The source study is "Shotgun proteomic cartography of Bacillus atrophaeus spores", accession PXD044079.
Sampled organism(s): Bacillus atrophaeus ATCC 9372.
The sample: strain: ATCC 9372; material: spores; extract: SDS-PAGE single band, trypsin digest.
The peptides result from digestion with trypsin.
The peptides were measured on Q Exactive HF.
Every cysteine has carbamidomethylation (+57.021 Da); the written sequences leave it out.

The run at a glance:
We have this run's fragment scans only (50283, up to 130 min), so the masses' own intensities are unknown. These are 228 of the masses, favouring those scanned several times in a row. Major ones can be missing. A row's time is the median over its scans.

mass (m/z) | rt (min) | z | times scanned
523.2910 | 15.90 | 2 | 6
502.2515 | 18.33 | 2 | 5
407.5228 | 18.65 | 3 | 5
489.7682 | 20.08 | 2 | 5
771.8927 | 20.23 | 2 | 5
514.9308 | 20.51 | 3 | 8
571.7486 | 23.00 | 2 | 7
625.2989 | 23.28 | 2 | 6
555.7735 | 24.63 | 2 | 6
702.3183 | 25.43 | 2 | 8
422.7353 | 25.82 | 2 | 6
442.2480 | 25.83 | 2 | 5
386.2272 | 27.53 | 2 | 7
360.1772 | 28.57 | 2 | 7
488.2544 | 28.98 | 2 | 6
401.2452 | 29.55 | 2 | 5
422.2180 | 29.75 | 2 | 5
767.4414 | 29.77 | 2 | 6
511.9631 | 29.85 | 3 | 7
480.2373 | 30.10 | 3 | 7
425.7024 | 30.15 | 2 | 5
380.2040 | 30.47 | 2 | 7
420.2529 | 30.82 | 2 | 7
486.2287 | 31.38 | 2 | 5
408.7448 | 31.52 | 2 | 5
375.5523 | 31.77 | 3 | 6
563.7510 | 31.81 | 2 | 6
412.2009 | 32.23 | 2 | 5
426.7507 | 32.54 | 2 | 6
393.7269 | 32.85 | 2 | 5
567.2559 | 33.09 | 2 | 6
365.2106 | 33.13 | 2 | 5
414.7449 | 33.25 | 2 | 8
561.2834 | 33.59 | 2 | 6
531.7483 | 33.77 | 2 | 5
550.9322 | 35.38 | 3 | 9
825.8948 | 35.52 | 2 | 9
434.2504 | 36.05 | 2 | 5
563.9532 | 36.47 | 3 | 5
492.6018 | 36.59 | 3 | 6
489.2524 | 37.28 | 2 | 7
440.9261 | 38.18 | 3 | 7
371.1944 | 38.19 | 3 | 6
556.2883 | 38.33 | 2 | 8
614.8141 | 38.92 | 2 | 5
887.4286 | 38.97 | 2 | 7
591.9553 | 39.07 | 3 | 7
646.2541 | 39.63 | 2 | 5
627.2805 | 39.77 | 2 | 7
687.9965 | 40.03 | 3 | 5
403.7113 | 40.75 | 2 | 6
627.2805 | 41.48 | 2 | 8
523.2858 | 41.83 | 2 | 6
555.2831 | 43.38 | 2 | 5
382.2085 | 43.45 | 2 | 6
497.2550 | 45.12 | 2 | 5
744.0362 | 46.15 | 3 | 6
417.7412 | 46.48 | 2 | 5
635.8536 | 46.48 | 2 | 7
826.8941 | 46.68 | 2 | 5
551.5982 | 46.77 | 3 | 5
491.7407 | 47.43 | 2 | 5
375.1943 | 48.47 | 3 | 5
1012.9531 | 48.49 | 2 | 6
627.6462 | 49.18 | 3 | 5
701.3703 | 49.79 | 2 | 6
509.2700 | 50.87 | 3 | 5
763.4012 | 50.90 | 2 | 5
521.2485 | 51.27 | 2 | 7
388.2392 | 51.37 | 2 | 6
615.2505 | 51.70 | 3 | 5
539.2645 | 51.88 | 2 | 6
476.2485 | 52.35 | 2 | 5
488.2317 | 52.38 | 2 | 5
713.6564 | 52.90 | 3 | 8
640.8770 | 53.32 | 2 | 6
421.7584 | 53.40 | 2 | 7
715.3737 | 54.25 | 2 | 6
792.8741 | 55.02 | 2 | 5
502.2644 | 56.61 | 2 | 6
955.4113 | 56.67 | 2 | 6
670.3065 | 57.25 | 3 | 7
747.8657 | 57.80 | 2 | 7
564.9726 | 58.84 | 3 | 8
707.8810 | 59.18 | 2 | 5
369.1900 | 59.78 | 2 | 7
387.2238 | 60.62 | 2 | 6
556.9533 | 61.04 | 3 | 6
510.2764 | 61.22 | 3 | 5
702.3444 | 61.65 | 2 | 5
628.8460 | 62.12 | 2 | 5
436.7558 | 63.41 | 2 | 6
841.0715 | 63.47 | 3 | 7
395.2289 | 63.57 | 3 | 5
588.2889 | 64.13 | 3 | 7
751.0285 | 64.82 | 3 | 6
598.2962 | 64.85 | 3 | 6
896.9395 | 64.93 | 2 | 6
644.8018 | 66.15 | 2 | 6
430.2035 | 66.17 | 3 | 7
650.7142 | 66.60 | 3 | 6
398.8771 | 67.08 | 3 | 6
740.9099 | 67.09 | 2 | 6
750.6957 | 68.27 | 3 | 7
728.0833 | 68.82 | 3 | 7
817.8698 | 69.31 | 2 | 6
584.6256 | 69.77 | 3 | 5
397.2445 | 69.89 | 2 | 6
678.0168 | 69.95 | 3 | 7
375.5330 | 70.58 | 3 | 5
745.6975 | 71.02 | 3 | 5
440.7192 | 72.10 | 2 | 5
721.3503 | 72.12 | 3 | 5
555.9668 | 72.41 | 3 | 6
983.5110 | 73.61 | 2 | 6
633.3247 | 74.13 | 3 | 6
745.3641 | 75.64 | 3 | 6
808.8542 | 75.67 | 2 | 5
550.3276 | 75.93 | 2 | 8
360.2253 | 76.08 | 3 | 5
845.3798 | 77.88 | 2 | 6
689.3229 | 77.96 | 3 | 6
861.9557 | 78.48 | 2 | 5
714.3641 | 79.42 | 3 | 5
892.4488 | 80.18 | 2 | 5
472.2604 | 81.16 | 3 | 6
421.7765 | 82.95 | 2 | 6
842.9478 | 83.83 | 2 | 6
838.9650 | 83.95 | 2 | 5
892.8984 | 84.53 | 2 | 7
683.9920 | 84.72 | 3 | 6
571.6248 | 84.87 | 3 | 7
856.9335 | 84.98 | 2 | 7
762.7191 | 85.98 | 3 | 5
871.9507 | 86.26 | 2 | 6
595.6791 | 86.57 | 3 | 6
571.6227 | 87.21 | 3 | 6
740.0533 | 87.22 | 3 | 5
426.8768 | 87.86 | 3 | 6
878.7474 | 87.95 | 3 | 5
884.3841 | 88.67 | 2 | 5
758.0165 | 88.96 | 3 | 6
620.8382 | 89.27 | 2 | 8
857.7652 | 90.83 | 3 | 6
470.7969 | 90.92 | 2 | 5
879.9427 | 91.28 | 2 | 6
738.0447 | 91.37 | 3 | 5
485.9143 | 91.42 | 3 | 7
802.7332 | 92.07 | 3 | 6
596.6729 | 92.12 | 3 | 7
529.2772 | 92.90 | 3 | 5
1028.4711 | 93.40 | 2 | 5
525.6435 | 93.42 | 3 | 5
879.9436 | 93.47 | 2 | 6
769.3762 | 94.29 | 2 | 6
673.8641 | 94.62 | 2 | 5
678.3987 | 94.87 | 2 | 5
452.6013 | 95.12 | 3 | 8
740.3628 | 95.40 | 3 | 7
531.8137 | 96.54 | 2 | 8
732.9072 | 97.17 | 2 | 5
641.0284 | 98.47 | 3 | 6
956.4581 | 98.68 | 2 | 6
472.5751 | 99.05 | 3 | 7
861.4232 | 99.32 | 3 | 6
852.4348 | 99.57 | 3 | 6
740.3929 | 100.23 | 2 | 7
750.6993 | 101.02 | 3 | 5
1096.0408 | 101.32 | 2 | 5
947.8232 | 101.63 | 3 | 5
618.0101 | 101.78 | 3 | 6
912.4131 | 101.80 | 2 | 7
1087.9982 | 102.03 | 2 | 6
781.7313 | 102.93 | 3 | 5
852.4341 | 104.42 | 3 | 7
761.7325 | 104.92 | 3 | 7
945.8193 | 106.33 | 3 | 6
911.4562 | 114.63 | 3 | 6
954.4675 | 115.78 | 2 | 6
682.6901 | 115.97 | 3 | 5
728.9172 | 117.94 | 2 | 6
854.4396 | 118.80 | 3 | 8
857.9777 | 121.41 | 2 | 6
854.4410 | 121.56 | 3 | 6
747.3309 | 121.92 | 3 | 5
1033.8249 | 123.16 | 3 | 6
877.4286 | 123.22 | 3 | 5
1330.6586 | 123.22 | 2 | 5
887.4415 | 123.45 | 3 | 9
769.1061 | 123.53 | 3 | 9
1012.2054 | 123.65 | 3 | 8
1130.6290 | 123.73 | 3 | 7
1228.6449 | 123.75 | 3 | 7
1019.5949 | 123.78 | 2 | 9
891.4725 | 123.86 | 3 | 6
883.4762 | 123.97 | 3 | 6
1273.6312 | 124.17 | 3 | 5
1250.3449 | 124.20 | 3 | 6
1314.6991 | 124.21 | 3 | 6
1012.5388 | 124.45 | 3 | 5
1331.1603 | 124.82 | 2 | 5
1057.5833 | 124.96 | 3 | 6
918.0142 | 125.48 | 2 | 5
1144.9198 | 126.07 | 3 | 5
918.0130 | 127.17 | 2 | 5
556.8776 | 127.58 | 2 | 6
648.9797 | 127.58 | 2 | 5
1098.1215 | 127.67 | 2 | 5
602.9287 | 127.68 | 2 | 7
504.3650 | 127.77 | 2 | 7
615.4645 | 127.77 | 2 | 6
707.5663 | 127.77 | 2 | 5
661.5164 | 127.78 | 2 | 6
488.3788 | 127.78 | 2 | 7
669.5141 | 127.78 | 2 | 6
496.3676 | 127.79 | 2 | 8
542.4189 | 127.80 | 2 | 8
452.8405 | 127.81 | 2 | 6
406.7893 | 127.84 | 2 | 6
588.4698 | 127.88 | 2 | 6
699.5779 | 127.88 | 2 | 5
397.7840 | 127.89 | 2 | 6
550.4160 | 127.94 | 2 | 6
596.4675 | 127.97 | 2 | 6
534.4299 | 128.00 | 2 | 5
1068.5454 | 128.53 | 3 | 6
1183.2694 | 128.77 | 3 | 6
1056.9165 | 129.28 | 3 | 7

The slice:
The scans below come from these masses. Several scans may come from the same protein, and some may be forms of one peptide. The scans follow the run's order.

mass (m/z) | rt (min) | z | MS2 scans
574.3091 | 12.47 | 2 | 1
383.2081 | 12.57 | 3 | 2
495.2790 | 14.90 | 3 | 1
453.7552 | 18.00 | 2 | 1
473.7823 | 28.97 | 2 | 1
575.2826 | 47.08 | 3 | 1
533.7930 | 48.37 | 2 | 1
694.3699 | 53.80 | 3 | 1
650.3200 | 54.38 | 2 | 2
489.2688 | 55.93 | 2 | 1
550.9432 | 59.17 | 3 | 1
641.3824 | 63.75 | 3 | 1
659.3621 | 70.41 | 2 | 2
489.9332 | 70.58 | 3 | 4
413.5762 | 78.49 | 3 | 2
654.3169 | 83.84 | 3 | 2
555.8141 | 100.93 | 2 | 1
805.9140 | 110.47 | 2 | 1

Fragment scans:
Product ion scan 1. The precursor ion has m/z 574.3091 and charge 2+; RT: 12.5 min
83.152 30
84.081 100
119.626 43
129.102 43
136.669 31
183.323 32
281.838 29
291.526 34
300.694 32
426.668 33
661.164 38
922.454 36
Assignments: 922.45 is y8 | 129.10 is y1-H2O | 84.08 is immonium K-NH3
Shortlist:
  KPSVTSHTYK, probability 0.60
  something else, probability 0.40
Source protein: DUF3298/DUF4163 domain-containing protein (BATR1942_17535, A0ABM5M2H0), if the peptide is right

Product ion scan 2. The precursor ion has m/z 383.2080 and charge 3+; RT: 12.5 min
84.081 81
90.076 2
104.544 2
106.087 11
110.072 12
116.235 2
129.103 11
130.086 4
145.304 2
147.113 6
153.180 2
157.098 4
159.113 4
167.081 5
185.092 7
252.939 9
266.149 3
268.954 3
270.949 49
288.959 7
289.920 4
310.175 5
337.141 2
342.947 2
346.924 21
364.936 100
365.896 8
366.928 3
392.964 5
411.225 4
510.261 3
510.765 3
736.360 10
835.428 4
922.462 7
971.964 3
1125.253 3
Assignments: 147.11 is y1 | 310.18 is y2 | 411.23 is y3 | 736.36 is y6 | 835.43 is y7 | 922.46 is y8 | 510.26 is y9²⁺ | 157.10 is b3²⁺ | 129.10 is y1-H2O | 130.09 is y1-NH3 | 84.08 is immonium K-NH3 | 110.07 is immonium H | 510.77 is y9²⁺ isotope
Shortlist:
  KPSVTSHTYK, probability 0.90
Source protein: DUF3298/DUF4163 domain-containing protein (BATR1942_17535, A0ABM5M2H0)

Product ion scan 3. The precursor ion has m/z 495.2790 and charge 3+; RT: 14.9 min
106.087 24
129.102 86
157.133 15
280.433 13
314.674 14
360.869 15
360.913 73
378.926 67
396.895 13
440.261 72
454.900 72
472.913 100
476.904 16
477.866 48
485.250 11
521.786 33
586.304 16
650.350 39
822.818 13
Assignments: 440.26 is y4 | 521.79 is y10²⁺ | 586.30 is y11²⁺ | 650.35 is y12²⁺ | 157.13 is a2
Shortlist:
  ALKETSGQTKPPAR, probability 0.90
Source protein: DNA topoisomerase 3 (topB, A0ABM5M4I6)

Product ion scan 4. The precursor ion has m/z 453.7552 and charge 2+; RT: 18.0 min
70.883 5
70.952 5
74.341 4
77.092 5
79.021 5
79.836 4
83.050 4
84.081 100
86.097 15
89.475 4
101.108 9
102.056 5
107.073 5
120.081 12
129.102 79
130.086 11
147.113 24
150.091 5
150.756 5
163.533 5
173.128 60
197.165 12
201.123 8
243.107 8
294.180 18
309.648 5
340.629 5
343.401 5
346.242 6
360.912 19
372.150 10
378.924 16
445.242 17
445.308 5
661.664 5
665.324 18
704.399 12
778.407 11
Assignments: 147.11 is y1 | 294.18 is y2 | 665.32 is y5 | 778.41 is y6 | 129.10 is y1-H2O | 130.09 is y1-NH3 | 101.11 is a1 | 445.24 is precursor-NH3²⁺ | 372.15 is internal NQE | 84.08 is immonium K-NH3 | 86.10 is immonium L/I | 102.06 is immonium E | 120.08 is immonium F
Shortlist:
  KINQEFK, probability 0.98
Source protein: DUF3298/DUF4163 domain-containing protein (BATR1942_17535, A0ABM5M2H0)

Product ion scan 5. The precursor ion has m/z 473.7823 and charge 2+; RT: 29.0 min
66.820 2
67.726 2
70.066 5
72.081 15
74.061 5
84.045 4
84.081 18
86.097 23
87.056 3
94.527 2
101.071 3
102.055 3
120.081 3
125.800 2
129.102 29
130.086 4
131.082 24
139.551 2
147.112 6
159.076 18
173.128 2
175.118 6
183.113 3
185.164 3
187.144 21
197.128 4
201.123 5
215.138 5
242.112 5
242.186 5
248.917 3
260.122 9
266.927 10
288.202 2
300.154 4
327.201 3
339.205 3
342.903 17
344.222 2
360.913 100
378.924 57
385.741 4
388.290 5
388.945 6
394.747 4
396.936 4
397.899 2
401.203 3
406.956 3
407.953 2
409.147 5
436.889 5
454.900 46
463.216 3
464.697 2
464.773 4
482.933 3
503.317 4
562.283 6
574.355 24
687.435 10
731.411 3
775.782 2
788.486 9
Assignments: 147.11 is y1 | 388.29 is y3 | 503.32 is y4 | 574.36 is y5 | 687.44 is y6 | 344.22 is y6²⁺ | 788.49 is y7 | 394.75 is y7²⁺ | 159.08 is b2 | 260.12 is b3 | 129.10 is y1-H2O | 130.09 is y1-NH3 | 385.74 is y7-H2O²⁺ | 242.11 is b3-H2O | 131.08 is a2 | 464.77 is precursor-H2O²⁺ | 300.15 is internal IAD | 401.20 is internal TIAD | 74.06 is immonium T | 84.08 is immonium K-NH3 | 86.10 is immonium L/I
Shortlist:
  SATIADLKK, probability 0.99
Source protein: DNA topoisomerase 3 (topB, A0ABM5M4I6)

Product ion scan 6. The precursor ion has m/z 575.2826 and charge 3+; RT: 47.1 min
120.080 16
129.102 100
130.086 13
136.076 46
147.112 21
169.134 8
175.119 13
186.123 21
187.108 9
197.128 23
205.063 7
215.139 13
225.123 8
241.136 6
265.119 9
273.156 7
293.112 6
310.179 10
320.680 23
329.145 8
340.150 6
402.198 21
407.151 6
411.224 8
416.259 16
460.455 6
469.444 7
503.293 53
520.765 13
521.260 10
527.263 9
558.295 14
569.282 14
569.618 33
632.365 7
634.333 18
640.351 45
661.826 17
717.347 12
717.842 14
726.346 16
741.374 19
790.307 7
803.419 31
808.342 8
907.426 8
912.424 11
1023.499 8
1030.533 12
Assignments: 175.12 is y1 | 416.26 is y4 | 503.29 is y5 | 640.35 is y6 | 320.68 is y6²⁺ | 803.42 is y7 | 1030.53 is y9 | 661.83 is y11²⁺ | 726.35 is y12²⁺ | 527.26 is y13³⁺ | 273.16 is b3 | 402.20 is b4 | 808.34 is b7 | 717.35 is y12-H2O²⁺ | 717.84 is y12-NH3²⁺ | 569.28 is precursor-H2O³⁺ | 186.12 is internal GK | 265.12 is internal EY-CO | 293.11 is internal EY | 136.08 is immonium Y
Shortlist:
  SGKEYENLYHSAVAR, probability 0.99
Source protein: DNA topoisomerase 3 (topB, A0ABM5M4I6)

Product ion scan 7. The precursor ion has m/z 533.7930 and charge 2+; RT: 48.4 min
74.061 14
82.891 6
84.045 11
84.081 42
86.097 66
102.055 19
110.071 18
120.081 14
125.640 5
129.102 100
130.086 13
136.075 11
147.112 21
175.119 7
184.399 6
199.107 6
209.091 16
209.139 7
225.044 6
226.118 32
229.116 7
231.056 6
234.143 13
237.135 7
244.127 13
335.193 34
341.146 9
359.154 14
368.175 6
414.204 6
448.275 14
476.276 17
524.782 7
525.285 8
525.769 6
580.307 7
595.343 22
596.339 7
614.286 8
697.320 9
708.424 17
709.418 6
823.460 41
Assignments: 147.11 is y1 | 234.14 is y2 | 335.19 is y3 | 448.28 is y4 | 595.34 is y5 | 708.42 is y6 | 823.46 is y7 | 476.28 is y8²⁺ | 244.13 is b2 | 359.15 is b3 | 129.10 is y1-H2O | 130.09 is y1-NH3 | 226.12 is b2-H2O | 341.15 is b3-H2O | 524.78 is precursor-H2O²⁺ | 229.12 is internal DI | 74.06 is immonium T | 84.08 is immonium K-NH3 | 86.10 is immonium L/I | 120.08 is immonium F | 525.29 is precursor-H2O²⁺ isotope
Shortlist:
  DKDIFITSK, probability 0.99
Source protein: DNA topoisomerase 3 (topB, A0ABM5M4I6)

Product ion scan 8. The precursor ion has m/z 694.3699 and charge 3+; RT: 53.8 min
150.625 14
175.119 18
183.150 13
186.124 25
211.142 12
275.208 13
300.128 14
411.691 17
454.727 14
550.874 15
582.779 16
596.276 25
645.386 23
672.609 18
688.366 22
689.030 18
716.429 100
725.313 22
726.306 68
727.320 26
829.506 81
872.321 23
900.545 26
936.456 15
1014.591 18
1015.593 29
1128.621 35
Assignments: 275.21 is y2 | 645.39 is y5 | 716.43 is y6 | 829.51 is y7 | 900.55 is y8 | 1014.59 is y9 | 1128.62 is y10 | 596.28 is b5-H2O | 725.31 is b6-H2O | 726.31 is b6-NH3 | 411.69 is b7-H2O²⁺ | 936.46 is b8-NH3 | 582.78 is b10-NH3²⁺ | 688.37 is precursor-H2O³⁺ | 183.15 is internal PI-CO | 211.14 is internal PI | 300.13 is internal NNA
Shortlist:
  QQNKDEPINNALAEQLKK, probability 0.90
Source protein: DNA topoisomerase 3 (topB, A0ABM5M4I6)

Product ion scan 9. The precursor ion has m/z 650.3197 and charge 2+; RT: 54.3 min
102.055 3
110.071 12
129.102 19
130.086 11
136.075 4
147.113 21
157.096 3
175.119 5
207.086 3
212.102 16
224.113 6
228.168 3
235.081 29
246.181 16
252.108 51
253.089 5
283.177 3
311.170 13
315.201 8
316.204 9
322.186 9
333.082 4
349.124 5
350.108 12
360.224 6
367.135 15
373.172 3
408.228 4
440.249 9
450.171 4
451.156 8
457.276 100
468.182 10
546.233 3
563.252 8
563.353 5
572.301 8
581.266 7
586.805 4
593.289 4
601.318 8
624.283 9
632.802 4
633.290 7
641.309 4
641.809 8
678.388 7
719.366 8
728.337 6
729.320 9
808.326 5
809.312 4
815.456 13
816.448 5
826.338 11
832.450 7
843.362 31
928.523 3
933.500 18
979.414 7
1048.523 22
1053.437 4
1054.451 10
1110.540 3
Assignments: 147.11 is y1 | 246.18 is y2 | 360.22 is y3 | 457.28 is y4 | 572.30 is y5 | 719.37 is y6 | 832.45 is y7 | 933.50 is y8 | 1048.52 is y9 | 593.29 is y10²⁺ | 252.11 is b2 | 367.14 is b3 | 468.18 is b4 | 581.27 is b5 | 728.34 is b6 | 843.36 is b7 | 1054.45 is b9 | 129.10 is y1-H2O | 130.09 is y1-NH3 | 228.17 is y2-H2O | 440.25 is y4-NH3 | 235.08 is b2-NH3 | 349.12 is b3-H2O | 350.11 is b3-NH3 | 450.17 is b4-H2O | 451.16 is b4-NH3 | 563.25 is b5-H2O | 826.34 is b7-NH3 | 224.11 is a2 | 641.31 is precursor-H2O²⁺ | 641.81 is precursor-NH3²⁺ | 212.10 is internal PN | 311.17 is internal PNV | 110.07 is immonium H
Shortlist:
  NHDTLFDPNVK, probability 0.99
Source protein: DUF3298/DUF4163 domain-containing protein (BATR1942_17535, A0ABM5M2H0)

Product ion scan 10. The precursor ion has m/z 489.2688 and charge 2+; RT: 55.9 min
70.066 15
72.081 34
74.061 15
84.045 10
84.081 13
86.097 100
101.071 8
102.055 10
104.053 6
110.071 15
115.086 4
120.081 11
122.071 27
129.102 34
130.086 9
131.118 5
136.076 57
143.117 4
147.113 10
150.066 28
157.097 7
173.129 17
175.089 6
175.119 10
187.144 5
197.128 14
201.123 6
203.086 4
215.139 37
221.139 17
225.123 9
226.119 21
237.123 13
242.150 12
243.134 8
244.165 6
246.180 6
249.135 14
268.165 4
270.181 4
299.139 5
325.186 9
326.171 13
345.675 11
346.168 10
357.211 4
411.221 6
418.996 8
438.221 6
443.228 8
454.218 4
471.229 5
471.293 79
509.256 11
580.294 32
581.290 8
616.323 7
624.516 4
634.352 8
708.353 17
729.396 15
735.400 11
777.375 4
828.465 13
Assignments: 147.11 is y1 | 246.18 is y2 | 471.29 is y4 | 634.35 is y5 | 735.40 is y6 | 243.13 is b2 | 129.10 is y1-H2O | 130.09 is y1-NH3 | 357.21 is y3-NH3 | 225.12 is b2-H2O | 326.17 is b3-H2O | 102.06 is a1 | 215.14 is a2 | 226.12 is internal PQ | 325.19 is internal PQV | 70.07 is immonium P | 72.08 is immonium V | 74.06 is immonium T | 84.05 is immonium E-H2O | 84.08 is immonium K-NH3 | 86.10 is immonium L/I | 101.07 is immonium Q | 136.08 is immonium Y
Shortlist:
  ELTYPQVK, probability 0.99
Source protein: DUF3298/DUF4163 domain-containing protein (BATR1942_17535, A0ABM5M2H0)

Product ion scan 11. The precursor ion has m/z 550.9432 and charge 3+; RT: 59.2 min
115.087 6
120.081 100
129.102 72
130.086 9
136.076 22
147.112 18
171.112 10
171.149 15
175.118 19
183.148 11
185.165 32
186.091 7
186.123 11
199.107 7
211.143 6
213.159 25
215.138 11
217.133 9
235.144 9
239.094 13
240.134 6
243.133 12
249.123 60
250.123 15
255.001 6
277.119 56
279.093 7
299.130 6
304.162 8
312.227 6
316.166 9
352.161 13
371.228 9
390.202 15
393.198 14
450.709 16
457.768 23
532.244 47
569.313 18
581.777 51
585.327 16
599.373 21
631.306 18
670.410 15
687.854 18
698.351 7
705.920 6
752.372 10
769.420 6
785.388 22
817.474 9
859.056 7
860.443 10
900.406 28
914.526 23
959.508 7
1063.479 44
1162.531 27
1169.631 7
Assignments: 175.12 is y1 | 304.16 is y2 | 569.31 is y4 | 698.35 is y5 | 785.39 is y6 | 393.20 is y6²⁺ | 900.41 is y7 | 450.71 is y7²⁺ | 1063.48 is y8 | 532.24 is y8²⁺ | 1162.53 is y9 | 581.78 is y9²⁺ | 631.31 is y10²⁺ | 687.85 is y11²⁺ | 752.37 is y12²⁺ | 277.12 is b2 | 390.20 is b3 | 249.12 is a2 | 185.17 is internal LV-CO | 213.16 is internal LV | 215.14 is internal EL-CO | 243.13 is internal EL | 312.23 is internal LVV | 120.08 is immonium F | 136.08 is immonium Y
Shortlist:
  FELVVYDSEHKER, probability 0.99
Source protein: Intracellular proteinase inhibitor BsuPI (BATR1942_03180, A0ABM7DW39)

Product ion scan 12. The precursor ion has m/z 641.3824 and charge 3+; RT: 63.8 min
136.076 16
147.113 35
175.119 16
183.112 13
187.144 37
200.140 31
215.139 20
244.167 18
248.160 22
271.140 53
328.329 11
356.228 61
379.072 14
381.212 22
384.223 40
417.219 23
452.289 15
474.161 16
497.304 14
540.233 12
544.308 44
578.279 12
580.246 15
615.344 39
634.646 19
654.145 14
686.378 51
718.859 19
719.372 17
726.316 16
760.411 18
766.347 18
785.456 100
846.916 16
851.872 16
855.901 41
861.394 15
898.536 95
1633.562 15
Assignments: no assignments
Shortlist: unassigned
A peptide near this m/z would explain some peaks: VGNIIVAAPTQAK (2+), giving 147.11 is y1 | 271.14 is b3 | 384.22 is b4 | 497.30 is b5 | 544.31 is y5 | 615.34 is y6 | 686.38 is y7 | 785.46 is y8 | 898.54 is y9

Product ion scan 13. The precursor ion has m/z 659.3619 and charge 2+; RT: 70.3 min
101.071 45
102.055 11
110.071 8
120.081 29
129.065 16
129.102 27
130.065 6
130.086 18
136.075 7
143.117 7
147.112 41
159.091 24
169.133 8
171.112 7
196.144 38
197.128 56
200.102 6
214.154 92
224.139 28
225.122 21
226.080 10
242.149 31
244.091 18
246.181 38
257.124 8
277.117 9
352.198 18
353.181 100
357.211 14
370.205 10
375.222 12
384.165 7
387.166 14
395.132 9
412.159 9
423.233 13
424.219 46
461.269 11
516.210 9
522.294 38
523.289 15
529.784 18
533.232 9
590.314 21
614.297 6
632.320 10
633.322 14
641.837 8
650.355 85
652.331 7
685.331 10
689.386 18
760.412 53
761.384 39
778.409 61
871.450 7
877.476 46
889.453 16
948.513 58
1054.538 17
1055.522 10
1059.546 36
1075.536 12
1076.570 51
Assignments: 147.11 is y1 | 246.18 is y2 | 375.22 is y3 | 522.29 is y4 | 650.36 is y5 | 778.41 is y6 | 877.48 is y7 | 948.51 is y8 | 1076.57 is y9 | 242.15 is b2 | 370.21 is b3 | 129.10 is y1-H2O | 130.09 is y1-NH3 | 357.21 is y3-H2O | 633.32 is y5-NH3 | 761.38 is y6-NH3 | 1059.55 is y9-NH3 | 529.78 is y9-H2O²⁺ | 224.14 is b2-H2O | 225.12 is b2-NH3 | 352.20 is b3-H2O | 353.18 is b3-NH3 | 423.23 is b4-H2O | 424.22 is b4-NH3 | 523.29 is b5-NH3 | 1054.54 is b9-H2O | 1055.52 is b9-NH3 | 101.07 is a1 | 214.15 is a2 | 143.12 is internal AV-CO | 171.11 is internal AV | 200.10 is internal QA | 257.12 is internal QQ | 277.12 is internal FE | 533.23 is internal QQFE | 102.06 is immonium E | 120.08 is immonium F
Shortlist:
  QIQAVQQFEVK, probability 0.99
Source protein: Intracellular proteinase inhibitor BsuPI (BATR1942_03180, A0ABM7DW39)
Further peaks fit a co-eluting peptide: ENWEAVESQVK (2+), giving 244.09 is b2 | 461.27 is y4 | 590.31 is y5 | 689.39 is y6 | 1075.54 is y9

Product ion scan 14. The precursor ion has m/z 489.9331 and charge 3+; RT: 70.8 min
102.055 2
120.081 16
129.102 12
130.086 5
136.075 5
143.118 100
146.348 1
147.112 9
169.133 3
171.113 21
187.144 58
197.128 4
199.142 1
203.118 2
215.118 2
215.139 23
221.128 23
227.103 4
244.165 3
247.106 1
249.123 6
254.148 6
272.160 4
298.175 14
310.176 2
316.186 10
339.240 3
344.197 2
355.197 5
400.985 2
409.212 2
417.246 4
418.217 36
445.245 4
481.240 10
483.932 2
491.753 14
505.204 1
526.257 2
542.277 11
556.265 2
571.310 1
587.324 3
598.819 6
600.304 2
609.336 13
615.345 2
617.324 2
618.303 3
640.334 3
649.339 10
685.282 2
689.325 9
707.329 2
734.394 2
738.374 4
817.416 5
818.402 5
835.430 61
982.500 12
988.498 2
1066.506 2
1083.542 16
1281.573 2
Assignments: no assignments
Shortlist: not identified

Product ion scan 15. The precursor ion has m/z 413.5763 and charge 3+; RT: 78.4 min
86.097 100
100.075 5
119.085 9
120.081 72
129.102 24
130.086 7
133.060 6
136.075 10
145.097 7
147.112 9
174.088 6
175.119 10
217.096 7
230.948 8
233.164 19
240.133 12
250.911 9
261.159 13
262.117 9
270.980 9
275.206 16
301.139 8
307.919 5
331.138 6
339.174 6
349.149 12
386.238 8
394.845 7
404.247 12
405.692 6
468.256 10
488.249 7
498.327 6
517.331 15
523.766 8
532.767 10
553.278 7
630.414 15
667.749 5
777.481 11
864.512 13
Assignments: 147.11 is y1 | 275.21 is y2 | 404.25 is y3 | 517.33 is y4 | 630.41 is y5 | 777.48 is y6 | 864.51 is y7 | 261.16 is b2 | 129.10 is y1-H2O | 130.09 is y1-NH3 | 386.24 is y3-H2O | 233.16 is a2 | 262.12 is internal FN | 331.14 is internal FNS-H2O | 349.15 is internal FNS | 86.10 is immonium L/I | 120.08 is immonium F
Shortlist:
  LFNSFLIEKK, probability 0.99
Source protein: DNA topoisomerase 3 (topB, A0ABM5M4I6)

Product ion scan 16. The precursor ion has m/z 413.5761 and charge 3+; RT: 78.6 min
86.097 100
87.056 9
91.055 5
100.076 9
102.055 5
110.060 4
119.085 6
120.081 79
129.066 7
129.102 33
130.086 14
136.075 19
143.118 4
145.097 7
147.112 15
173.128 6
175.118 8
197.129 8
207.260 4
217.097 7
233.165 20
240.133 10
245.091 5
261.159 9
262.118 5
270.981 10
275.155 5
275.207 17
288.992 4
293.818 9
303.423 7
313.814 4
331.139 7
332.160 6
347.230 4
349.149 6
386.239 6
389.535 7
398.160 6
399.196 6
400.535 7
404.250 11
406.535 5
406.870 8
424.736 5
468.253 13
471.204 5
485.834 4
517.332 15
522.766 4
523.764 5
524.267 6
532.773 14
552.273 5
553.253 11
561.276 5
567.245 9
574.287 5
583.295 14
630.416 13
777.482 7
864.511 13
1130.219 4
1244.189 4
Same precursor as scan 15 and at about the same time. Recurring here: scan 15's b2, y1, y2, y3, y4, y5, y6 and y7.
Assignments: 147.11 is y1 | 275.21 is y2 | 404.25 is y3 | 517.33 is y4 | 630.42 is y5 | 777.48 is y6 | 864.51 is y7 | 261.16 is b2 | 129.10 is y1-H2O | 130.09 is y1-NH3 | 386.24 is y3-H2O | 233.17 is a2 | 262.12 is internal FN | 331.14 is internal FNS-H2O | 349.15 is internal FNS | 86.10 is immonium L/I | 87.06 is immonium N | 102.06 is immonium E | 120.08 is immonium F
Shortlist:
  LFNSFLIEKK, probability 0.99
Source protein: DNA topoisomerase 3 (topB, A0ABM5M4I6)

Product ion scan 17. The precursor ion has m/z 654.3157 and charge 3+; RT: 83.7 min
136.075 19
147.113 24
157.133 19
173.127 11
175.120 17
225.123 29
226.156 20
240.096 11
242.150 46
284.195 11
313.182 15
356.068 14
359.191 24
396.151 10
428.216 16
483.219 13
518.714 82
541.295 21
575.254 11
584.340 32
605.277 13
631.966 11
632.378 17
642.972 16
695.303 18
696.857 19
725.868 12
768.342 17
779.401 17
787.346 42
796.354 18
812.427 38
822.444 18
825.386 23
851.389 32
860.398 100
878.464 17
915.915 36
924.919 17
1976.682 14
Assignments: no assignments
Shortlist: unknown

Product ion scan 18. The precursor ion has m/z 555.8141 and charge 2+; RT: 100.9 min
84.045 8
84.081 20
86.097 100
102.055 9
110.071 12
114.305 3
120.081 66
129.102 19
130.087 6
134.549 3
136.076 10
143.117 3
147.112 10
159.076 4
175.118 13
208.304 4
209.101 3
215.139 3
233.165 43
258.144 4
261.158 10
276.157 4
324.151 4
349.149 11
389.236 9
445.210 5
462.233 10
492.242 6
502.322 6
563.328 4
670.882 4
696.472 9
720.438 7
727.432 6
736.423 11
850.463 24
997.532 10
Compared with scan 16, this peptide measures about 128.09 Da lighter. The peaks in common include scan 16's b2 and y1. Moved by the same mass: scan 16's y3 to 276.16 (y2 here), y4 to 389.24 (y3 here), y5 to 502.32 (y4 here), y7 to 736.42 (y6 here).
Assignments: 147.11 is y1 | 276.16 is y2 | 389.24 is y3 | 502.32 is y4 | 736.42 is y6 | 850.46 is y7 | 997.53 is y8 | 261.16 is b2 | 462.23 is b4 | 129.10 is y1-H2O | 130.09 is y1-NH3 | 258.14 is y2-H2O | 445.21 is b4-NH3 | 233.17 is a2 | 349.15 is internal FNS | 84.05 is immonium E-H2O | 84.08 is immonium K-NH3 | 86.10 is immonium L/I | 102.06 is immonium E | 120.08 is immonium F
Shortlist:
  LFNSFLIEK, probability 0.99
Source protein: DNA topoisomerase 3 (topB, A0ABM5M4I6)

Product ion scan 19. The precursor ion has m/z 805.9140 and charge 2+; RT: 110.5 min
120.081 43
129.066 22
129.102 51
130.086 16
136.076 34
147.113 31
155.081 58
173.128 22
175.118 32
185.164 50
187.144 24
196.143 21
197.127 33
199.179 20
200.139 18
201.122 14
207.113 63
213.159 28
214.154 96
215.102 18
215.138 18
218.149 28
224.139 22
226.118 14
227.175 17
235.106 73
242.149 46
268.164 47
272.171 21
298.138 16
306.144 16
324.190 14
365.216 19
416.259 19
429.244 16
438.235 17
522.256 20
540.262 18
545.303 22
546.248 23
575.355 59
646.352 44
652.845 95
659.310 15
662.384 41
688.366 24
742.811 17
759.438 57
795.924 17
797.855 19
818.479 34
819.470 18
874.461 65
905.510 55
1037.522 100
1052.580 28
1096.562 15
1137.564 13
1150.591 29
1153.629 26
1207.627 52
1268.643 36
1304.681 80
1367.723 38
Assignments: 175.12 is y1 | 416.26 is y3 | 545.30 is y4 | 646.35 is y5 | 759.44 is y6 | 874.46 is y7 | 1037.52 is y8 | 1207.63 is y10 | 1304.68 is y11 | 652.85 is y11²⁺ | 688.37 is y12²⁺ | 235.11 is b2 | 306.14 is b3 | 207.11 is a2 | 226.12 is internal APG | 268.16 is internal PGL | 120.08 is immonium F | 136.08 is immonium Y
Shortlist:
  SFAPGLYDLTELQR as its M+1 isotope, probability 0.99
Source protein: DNA topoisomerase 3 (topB, A0ABM5M4I6)

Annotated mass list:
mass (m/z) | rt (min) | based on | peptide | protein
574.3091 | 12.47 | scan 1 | KPSVTSHTYK (uncertain) | DUF3298/DUF4163 domain-containing protein (A0ABM5M2H0), if the peptide is right
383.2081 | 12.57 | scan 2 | KPSVTSHTYK | DUF3298/DUF4163 domain-containing protein (A0ABM5M2H0)
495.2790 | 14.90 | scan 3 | ALKETSGQTKPPAR | topB
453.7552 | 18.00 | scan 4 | KINQEFK | DUF3298/DUF4163 domain-containing protein (A0ABM5M2H0)
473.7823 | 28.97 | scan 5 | SATIADLKK | topB
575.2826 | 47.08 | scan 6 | SGKEYENLYHSAVAR | topB
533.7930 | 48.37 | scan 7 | DKDIFITSK | topB
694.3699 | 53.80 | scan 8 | QQNKDEPINNALAEQLKK | topB
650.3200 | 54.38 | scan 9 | NHDTLFDPNVK | DUF3298/DUF4163 domain-containing protein (A0ABM5M2H0)
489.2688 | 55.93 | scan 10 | ELTYPQVK | DUF3298/DUF4163 domain-containing protein (A0ABM5M2H0)
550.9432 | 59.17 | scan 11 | FELVVYDSEHKER | Intracellular proteinase inhibitor BsuPI (A0ABM7DW39)
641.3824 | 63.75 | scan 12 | no label | -
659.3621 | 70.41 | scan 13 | QIQAVQQFEVK | Intracellular proteinase inhibitor BsuPI (A0ABM7DW39)
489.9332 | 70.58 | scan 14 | no label | -
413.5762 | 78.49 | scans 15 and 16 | LFNSFLIEKK | topB
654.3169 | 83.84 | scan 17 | no label | -
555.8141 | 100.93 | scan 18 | LFNSFLIEK | topB
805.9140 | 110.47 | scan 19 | SFAPGLYDLTELQR as its M+1 isotope | topB

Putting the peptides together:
- Scans 2, 4, 9 and 10: 4 peptides of DUF3298/DUF4163 domain-containing protein (BATR1942_17535, A0ABM5M2H0). These scans cover residues 36-45, 49-56, 66-72 and 169-179 of its 225 residues. Scan 1 may belong here too.
- Scans 3, 5, 6, 7, 8, 15, 16, 18 and 19: 8 peptides of DNA topoisomerase 3 (topB, A0ABM5M4I6). These scans cover residues 149-163, 255-263, 268-281, 465-478, 525-543 and 706-723 of its 728 residues.
- Scans 11 and 13: 2 peptides of Intracellular proteinase inhibitor BsuPI (BATR1942_03180, A0ABM7DW39). These scans cover residues 74-86 and 140-150 of its 150 residues.